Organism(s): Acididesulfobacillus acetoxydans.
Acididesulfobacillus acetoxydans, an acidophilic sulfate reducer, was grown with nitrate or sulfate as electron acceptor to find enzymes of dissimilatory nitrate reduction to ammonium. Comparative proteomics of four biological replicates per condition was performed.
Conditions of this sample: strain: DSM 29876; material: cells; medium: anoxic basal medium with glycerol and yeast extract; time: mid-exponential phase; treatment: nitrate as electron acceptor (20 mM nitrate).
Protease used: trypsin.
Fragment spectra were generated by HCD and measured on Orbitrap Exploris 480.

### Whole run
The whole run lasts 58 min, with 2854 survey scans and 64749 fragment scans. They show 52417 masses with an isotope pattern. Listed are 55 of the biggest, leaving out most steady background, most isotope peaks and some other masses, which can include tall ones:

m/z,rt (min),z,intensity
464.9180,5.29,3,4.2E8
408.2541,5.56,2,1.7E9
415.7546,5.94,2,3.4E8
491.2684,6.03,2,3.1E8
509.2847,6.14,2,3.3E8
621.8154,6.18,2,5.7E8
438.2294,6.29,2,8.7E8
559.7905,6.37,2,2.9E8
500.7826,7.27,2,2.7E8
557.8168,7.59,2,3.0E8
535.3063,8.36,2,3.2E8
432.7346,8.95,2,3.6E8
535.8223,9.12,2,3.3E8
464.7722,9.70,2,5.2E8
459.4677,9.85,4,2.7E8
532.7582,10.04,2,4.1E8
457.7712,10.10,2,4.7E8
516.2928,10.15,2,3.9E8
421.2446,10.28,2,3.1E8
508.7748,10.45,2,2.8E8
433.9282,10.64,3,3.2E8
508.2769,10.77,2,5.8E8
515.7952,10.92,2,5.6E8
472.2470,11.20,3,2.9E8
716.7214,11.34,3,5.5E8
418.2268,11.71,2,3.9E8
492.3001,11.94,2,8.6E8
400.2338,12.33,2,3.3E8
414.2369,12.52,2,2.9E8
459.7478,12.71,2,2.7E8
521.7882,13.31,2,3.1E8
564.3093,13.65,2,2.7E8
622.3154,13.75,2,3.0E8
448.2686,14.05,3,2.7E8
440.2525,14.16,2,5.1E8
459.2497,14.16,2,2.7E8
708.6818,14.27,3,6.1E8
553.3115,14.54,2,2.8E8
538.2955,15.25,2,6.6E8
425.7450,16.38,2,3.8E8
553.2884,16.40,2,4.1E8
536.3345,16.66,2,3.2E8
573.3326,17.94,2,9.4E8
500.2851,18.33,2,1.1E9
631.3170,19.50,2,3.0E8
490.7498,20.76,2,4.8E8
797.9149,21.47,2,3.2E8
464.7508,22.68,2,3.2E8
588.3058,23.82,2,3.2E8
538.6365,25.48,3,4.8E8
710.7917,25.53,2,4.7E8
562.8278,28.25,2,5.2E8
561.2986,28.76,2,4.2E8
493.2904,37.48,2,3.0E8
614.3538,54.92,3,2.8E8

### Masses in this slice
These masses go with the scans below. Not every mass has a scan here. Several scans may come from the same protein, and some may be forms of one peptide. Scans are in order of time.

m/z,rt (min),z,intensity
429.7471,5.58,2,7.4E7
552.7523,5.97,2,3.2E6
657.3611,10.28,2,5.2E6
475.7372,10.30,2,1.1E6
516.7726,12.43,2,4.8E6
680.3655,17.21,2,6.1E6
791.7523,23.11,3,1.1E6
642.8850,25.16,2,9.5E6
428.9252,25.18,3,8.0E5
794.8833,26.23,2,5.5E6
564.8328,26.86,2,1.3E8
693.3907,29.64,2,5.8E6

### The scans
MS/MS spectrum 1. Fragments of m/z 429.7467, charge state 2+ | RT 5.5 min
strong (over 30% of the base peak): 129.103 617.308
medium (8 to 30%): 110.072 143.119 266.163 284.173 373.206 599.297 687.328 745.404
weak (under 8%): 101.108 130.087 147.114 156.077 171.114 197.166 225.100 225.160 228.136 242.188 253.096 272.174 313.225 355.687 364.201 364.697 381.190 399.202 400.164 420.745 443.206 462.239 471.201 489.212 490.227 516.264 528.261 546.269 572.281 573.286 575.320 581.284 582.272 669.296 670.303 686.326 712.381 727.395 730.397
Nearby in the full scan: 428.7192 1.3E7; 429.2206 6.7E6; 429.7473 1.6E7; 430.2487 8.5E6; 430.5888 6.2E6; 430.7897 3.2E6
Peptide call: LKAFDHK, almost certain, 99%
Protein: Small ribosomal subunit protein uS10 (rpsJ, A0A8S0X3J1)
Identified fragments: 129.103 y1-H2O+, 617.308 y5+, 284.173 y2+, 599.297 y5-H2O+, 745.404 y6+, 373.206 y6++, 110.072 immonium H, 266.163 y2-H2O+, 242.188 b2+, 546.269 y4+, 471.201 int(AFDH), 147.114 y1+, 364.201 y6-H2O++, 575.320 b5+, 462.239 int(KAFD), 399.202 y3+, 420.745 precursor-H2O++, 130.087 y1-NH3+, 727.395 y6-H2O+, 253.096 int(DH), 225.160 b2-NH3+, 528.261 y4-H2O+, 712.381 b6+, 313.225 b3+, 381.190 y3-H2O+, 101.108 immonium K, 225.100 int(DH-CO), 400.164 int(FDH)

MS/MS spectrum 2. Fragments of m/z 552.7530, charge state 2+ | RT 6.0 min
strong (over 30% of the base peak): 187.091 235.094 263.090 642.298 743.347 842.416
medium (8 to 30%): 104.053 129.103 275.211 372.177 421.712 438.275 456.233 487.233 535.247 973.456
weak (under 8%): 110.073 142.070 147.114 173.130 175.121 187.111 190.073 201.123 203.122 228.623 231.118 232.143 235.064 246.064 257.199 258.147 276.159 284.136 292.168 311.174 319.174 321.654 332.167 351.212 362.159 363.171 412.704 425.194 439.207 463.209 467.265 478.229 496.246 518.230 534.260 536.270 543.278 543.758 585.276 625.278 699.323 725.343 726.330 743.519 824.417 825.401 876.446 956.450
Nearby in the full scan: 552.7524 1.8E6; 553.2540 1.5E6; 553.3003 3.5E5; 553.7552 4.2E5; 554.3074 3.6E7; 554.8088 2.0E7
Peptide call: MMVTGEHSGR, almost certain, 99%
Protein: Uncharacterized protein (DEACI_2487, A0A8S0Y3J8)
Identified fragments: 743.347 y7+, 842.416 y8+, 263.090 b2+, 235.094 a2+, 642.298 y6+, 372.177 y7++, 104.053 immonium M, 421.712 y8++, 973.456 y9+, 456.233 y4+, 487.233 y9++, 362.159 b3+, 585.276 y5+, 319.174 y3+, 203.122 int(MV-CO), 201.123 int(VT), 412.704 y8-H2O++, 321.654 y6++, 231.118 int(MV), 725.343 y7-H2O+, 175.121 y1+, 232.143 y2+, 173.130 int(VT-CO), 478.229 y9-H2O++, 110.073 immonium H, 332.167 int(MVT), 258.147 int(VTG), 363.171 y7-H2O++, 625.278 y6-NH3+, 284.136 y5-H2O++, 439.207 y4-NH3+, 463.209 b4+

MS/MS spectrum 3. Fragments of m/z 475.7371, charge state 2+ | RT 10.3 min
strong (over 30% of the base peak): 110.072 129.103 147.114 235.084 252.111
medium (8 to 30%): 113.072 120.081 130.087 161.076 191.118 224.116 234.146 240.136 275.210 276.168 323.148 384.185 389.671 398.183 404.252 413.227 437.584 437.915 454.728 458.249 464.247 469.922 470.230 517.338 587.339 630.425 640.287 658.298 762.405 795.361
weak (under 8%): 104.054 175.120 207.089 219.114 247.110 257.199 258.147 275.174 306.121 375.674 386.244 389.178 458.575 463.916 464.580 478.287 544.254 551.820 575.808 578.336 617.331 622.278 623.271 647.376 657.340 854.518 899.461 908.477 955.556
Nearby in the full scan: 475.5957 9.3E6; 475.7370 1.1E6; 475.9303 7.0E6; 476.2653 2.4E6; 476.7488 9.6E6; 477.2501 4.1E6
Peptide call: GMDSATLAGK, highly likely, 90%
Protein: Uncharacterized protein (DEACI_2487, A0A8S0Y3J8)
Identified fragments: 129.103 y1-H2O+, 147.114 y1+, 130.087 y1-NH3+, 762.405 y8+, 161.076 a2+, 658.298 b7-H2O+, 104.054 immonium M, 647.376 y7+, 275.174 y3+, 258.147 y3-NH3+
Probable second peptide in the scan: NHAFTSHILEKK/3 at m/z 475.60, with 252.111 b2+, 275.210 y2+, 323.148 b3+, 404.252 y3+, 517.338 y4+, 955.556 y8+

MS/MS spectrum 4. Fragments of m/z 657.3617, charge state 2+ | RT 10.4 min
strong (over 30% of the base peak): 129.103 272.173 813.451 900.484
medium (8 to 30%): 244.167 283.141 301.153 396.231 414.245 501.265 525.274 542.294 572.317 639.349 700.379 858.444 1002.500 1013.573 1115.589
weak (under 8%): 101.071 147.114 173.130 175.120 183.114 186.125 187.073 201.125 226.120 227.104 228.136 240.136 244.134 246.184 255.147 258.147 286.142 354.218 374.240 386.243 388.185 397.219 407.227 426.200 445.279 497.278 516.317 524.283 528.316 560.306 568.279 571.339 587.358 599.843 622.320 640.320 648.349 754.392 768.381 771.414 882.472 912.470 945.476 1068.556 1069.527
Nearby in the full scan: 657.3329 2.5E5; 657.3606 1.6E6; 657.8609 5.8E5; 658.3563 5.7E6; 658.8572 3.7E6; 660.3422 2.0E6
Peptide call: DGKLSPEAAAQVK, almost certain, 99%
Protein: Uncharacterized protein (DEACI_2487, A0A8S0Y3J8)
Identified fragments: 900.484 y9+, 129.103 y1-H2O+, 813.451 y8+, 1013.573 y10+, 501.265 b5+, 396.231 b4-H2O+, 283.141 b3-H2O+, 301.153 b3+, 648.349 precursor-H2O++, 571.339 y11++, 147.114 y1+, 599.843 y12++, 516.317 y5+, 101.071 immonium Q, 445.279 y4+, 568.279 int(PEAAAQ), 587.358 y6+, 374.240 y3+, 386.243 int(GKLS), 1068.556 b11+, 246.184 y2+, 882.472 y9-H2O+, 407.227 y8++
Probable second peptide in the scan: VTLGSSAQGTPAAR/2 at m/z 658.36, with 175.120 y1+, 201.125 b2+, 414.245 y4+, 572.317 y6+, 700.379 y7+, 771.414 y8+, 858.444 y9+, 945.476 y10+, 1002.500 y11+, 1115.589 y12+

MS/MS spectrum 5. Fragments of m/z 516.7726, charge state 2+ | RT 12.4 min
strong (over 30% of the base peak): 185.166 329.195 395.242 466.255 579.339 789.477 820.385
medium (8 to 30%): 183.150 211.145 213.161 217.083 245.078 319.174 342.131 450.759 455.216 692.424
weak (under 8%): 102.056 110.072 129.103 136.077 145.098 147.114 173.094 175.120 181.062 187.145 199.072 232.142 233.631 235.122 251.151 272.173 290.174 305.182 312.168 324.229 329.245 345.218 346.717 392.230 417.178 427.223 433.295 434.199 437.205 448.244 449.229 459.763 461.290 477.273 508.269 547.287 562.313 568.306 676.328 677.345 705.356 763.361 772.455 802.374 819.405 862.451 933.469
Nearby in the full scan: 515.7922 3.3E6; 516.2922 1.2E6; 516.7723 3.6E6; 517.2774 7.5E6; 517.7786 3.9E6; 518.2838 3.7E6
Peptide call: VIGSELDGSR, almost certain, 99%
Protein: 5'-nucleotidase (DEACI_2595, A0A8S0XY23)
Identified fragments: 820.385 y8+, 185.166 a2+, 319.174 y3+, 213.161 b2+, 175.120 y1+, 933.469 y9+, 547.287 y5+, 763.361 y7+, 802.374 y8-H2O+, 676.328 y6+, 434.199 y4+, 102.056 immonium E, 417.178 y4-NH3+

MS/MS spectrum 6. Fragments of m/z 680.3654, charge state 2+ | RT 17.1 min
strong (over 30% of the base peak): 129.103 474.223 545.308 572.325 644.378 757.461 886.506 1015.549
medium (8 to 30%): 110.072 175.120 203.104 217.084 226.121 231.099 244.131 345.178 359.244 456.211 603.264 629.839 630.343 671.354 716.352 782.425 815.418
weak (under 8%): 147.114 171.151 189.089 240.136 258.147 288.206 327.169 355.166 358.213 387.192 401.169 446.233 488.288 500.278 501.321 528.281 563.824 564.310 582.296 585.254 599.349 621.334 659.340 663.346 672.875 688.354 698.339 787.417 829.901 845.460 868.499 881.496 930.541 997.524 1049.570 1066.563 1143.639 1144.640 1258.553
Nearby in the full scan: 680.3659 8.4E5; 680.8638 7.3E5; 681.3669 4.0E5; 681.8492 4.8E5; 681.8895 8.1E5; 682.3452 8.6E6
Peptide call: TDKEELVGEALR, almost certain, 99%
Protein: 5'-nucleotidase (DEACI_2595, A0A8S0XY23)
Identified fragments: 886.506 y8+, 1015.549 y9+, 545.308 y5+, 644.378 y6+, 757.461 y7+, 572.325 y10++, 474.223 b4+, 671.354 precursor-H2O++, 603.264 b5+, 175.120 y1+, 716.352 b6+, 630.343 y11++ isotope, 456.211 b4-H2O+, 359.244 y3+, 345.178 b3+, 629.839 y11++, 815.418 b7+, 217.084 b2+, 244.131 int(DK), 327.169 b3-H2O+, 688.354 a6+, 240.136 int(KE-H2O), 1144.640 y10+ isotope, 488.288 y4+, 1143.639 y10+, 189.089 a2+, 585.254 b5-H2O+, 868.499 y8-H2O+, 698.339 b6-H2O+, 258.147 int(KE), 288.206 y2+, 500.278 int(KEEL), 528.281 y5-NH3+, 387.192 int(KEE)

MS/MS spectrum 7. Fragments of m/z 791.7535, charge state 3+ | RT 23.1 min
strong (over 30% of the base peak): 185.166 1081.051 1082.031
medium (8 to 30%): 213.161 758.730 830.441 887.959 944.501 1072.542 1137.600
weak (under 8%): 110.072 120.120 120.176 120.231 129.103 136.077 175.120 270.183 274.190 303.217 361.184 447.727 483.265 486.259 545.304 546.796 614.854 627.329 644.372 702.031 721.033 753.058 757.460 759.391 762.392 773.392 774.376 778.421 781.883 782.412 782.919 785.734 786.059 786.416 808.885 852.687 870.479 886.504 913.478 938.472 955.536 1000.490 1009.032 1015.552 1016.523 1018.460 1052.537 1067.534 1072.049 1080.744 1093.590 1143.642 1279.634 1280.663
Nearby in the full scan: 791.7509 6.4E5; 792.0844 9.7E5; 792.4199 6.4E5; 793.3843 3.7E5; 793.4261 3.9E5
Against scan 6, this peptide measures about 1013.52 Da heavier. Shared peaks include scan 6's y1+, y5+, y6+, y7+, y8+, y9+ and y10+.
Peptide call: VIGSELDGSRTDKEELVGEALR, almost certain, 99%
Protein: 5'-nucleotidase (DEACI_2595, A0A8S0XY23)
Identified fragments: 1081.051 y20++, 185.166 a2+, 830.441 y15++, 213.161 b2+, 944.501 y17++, 887.959 y16++, 1072.542 y20-NH3++, 758.730 y21+++, 1137.600 y21++, 1052.537 y19++, 1009.032 y18++, 545.304 y5+, 1072.049 y20-H2O++, 644.372 y6+, 721.033 y20+++, 785.734 precursor-H2O+++, 175.120 y1+, 886.504 y8+, 757.460 y7+, 702.031 y19+++, 270.183 b3+, 1015.552 y9+, 1000.490 y18-NH3++, 1143.642 y10+, 808.885 b15++, 486.259 b5+

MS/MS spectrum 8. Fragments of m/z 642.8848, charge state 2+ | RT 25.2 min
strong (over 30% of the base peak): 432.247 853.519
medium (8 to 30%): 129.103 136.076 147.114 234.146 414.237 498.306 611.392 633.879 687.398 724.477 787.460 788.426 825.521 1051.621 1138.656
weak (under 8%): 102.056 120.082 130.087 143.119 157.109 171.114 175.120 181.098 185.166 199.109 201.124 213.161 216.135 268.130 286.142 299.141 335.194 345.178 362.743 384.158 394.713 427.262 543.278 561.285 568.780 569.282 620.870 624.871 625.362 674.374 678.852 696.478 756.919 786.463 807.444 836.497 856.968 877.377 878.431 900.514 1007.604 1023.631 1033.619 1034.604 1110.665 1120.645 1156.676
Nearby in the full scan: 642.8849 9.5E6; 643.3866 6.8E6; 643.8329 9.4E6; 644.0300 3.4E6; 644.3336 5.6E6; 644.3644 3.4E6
Peptide call: RLIDILEPTSK, almost certain, 99%
Protein: Small ribosomal subunit protein uS10 (rpsJ, A0A8S0X3J1)
Identified fragments: 853.519 b7+, 432.247 y4+, 234.146 y2+, 129.103 y1-H2O+, 724.477 b6+, 498.306 b4+, 633.879 precursor-H2O++, 1051.621 b9+, 147.114 y1+, 611.392 b5+, 825.521 a7+, 414.237 y4-H2O+, 1138.656 b10+, 787.460 y7+, 216.135 y2-H2O+, 130.087 y1-NH3+, 1023.631 a9+, 199.109 int(PT), 102.056 immonium E, 268.130 int(PTS-H2O), 171.114 int(PT-CO), 543.278 y5-H2O+, 335.194 y3+, 1033.619 b9-H2O+, 1110.665 a10+, 836.497 b7-NH3+, 696.478 a6+, 674.374 y6+, 181.098 int(PT-H2O), 427.262 b7++, 286.142 int(PTS), 1120.645 b10-H2O+, 362.743 b6++

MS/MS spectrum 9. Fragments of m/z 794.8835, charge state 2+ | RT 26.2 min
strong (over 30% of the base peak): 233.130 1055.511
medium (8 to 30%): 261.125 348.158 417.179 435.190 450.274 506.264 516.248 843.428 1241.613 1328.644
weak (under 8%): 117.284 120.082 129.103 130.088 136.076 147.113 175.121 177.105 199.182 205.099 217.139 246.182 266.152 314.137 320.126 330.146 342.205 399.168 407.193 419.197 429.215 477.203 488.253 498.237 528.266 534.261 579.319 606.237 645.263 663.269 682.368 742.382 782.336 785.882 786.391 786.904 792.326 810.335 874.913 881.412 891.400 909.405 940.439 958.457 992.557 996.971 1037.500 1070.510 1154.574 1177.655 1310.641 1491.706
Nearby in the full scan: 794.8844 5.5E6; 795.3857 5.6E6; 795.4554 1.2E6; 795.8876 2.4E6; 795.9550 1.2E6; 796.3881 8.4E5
Peptide call: PYSSVPDTYEGFVK, almost certain, 99%
Protein: Chemotaxis receptor methyltransferase CheR, N-terminal (DEACI_4018, A0A8S0Y4S7)
Identified fragments: 1055.511 y9+, 233.130 a2+, 1328.644 y12+, 261.125 b2+, 417.179 b4-H2O+, 348.158 b3+, 516.248 b5-H2O+, 435.190 b4+, 506.264 a5+, 843.428 y7+, 450.274 y4+, 1241.613 y11+, 1491.706 y13+, 1154.574 y10+, 129.103 y1-H2O+, 136.076 immonium Y, 330.146 b3-H2O+, 534.261 b5+, 579.319 y5+, 120.082 immonium F, 147.113 y1+, 1037.500 y9-H2O+, 742.382 y6+, 958.457 y8+, 246.182 y2+, 663.269 int(PDTYEG), 785.882 precursor-H2O++, 314.137 int(PDT), 177.105 int(GF-CO), 940.439 y8-H2O+, 130.088 y1-NH3+, 205.099 int(GF), 1310.641 y12-H2O+, 477.203 int(PDTY), 407.193 a4+

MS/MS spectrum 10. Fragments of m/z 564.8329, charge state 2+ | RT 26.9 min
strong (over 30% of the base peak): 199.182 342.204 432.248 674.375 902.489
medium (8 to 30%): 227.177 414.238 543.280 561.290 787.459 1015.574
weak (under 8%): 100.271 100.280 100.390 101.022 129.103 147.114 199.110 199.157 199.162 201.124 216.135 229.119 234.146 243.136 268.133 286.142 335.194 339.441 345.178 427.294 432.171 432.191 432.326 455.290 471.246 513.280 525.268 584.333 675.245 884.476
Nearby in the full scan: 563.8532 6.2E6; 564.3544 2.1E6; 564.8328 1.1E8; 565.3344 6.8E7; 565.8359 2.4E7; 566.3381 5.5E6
Against scan 8, the neutral mass is about 156.10 Da lighter. Shared peaks include that scan's y1+, y2+, y3+, y4+, y6+ and y7+. Moved by the same mass: scan 8's b4+ to 342.204 (b3+ here), b5+ to 455.290 (b4+ here).
Peptide call: LIDILEPTSK, almost certain, 99%
Protein: Small ribosomal subunit protein uS10 (rpsJ, A0A8S0X3J1)
Identified fragments: 902.489 y8+, 199.182 a2+, 432.248 y4+, 342.204 b3+, 674.375 y6+, 227.177 b2+, 787.459 y7+, 561.290 y5+, 543.280 y5-H2O+, 1015.574 y9+, 414.238 y4-H2O+, 229.119 int(ID), 201.124 int(ID-CO), 471.246 int(DILE), 234.146 y2+, 455.290 b4+, 884.476 y8-H2O+, 427.294 a4+, 335.194 y3+, 243.136 int(LE), 199.110 int(PT), 216.135 y2-H2O+, 268.133 int(PTS-H2O), 129.103 y1-H2O+, 286.142 int(PTS), 147.114 y1+

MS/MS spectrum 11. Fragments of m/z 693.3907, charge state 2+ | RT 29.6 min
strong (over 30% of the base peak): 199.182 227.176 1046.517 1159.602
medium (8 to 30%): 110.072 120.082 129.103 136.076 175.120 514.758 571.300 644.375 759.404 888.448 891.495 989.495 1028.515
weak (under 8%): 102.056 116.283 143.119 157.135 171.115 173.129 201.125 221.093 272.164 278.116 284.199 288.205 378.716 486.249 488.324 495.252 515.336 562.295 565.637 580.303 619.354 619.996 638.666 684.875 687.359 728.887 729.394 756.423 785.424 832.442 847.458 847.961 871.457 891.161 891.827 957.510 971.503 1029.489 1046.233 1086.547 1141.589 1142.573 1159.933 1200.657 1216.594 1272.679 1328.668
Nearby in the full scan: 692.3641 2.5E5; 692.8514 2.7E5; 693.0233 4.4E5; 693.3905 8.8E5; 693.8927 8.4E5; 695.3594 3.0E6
Peptide call: LLLGTEDENLLR, almost certain, 99%
Protein: 5'-nucleotidase (DEACI_2595, A0A8S0XY23)
Identified fragments: 1046.517 y9+, 1159.602 y10+, 199.182 a2+, 227.176 b2+, 888.448 y7+, 989.495 y8+, 759.404 y6+, 571.300 y10-H2O++, 175.120 y1+, 644.375 y5+, 1028.515 y9-H2O+, 514.758 y9-H2O++, 1141.589 y10-H2O+, 486.249 y8-H2O++, 102.056 immonium E, 515.336 y4+, 580.303 y10++, 1272.679 y11+, 288.205 y2+, 1029.489 y9-NH3+, 1142.573 y10-NH3+, 284.199 int(LLG), 143.119 int(LG-CO), 171.115 int(LG), 495.252 y8++, 684.875 precursor-NH3++, 272.164 int(LGT)
Probable second peptide in the scan: YGGTEIKIENTDHMILSR/3 at m/z 693.02, with 221.093 b2+, 278.116 b3+, 488.324 y4+, 756.423 y6+, 1086.547 y9+, 1328.668 y11+

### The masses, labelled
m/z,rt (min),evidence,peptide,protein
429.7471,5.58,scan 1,LKAFDHK,rpsJ
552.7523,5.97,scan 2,MMVTGEHSGR,Uncharacterized protein (A0A8S0Y3J8)
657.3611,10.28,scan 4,DGKLSPEAAAQVK,Uncharacterized protein (A0A8S0Y3J8)
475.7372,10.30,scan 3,GMDSATLAGK,Uncharacterized protein (A0A8S0Y3J8)
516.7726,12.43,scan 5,VIGSELDGSR,5'-nucleotidase (A0A8S0XY23)
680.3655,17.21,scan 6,TDKEELVGEALR,5'-nucleotidase (A0A8S0XY23)
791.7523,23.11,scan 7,VIGSELDGSRTDKEELVGEALR,5'-nucleotidase (A0A8S0XY23)
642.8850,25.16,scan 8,RLIDILEPTSK,rpsJ
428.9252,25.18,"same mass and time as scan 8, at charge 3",RLIDILEPTSK,rpsJ
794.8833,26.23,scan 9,PYSSVPDTYEGFVK,"Chemotaxis receptor methyltransferase CheR, N-terminal (A0A8S0Y4S7)"
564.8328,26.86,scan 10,LIDILEPTSK,rpsJ
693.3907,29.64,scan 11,LLLGTEDENLLR,5'-nucleotidase (A0A8S0XY23)

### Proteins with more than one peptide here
- Scans 1, 8 and 10: 3 peptides of Small ribosomal subunit protein uS10 (rpsJ, A0A8S0X3J1). These scans cover residues 9-15 and 71-81 of its 101 residues.
- Scans 2, 3 and 4: 3 peptides of Uncharacterized protein (DEACI_2487, A0A8S0Y3J8). These scans cover residues 96-105, 231-243 and 252-261 of its 264 residues.
- Scans 5, 6, 7 and 11: 4 peptides of 5'-nucleotidase (DEACI_2595, A0A8S0XY23). These scans cover residues 56-67 and 132-153 of its 216 residues.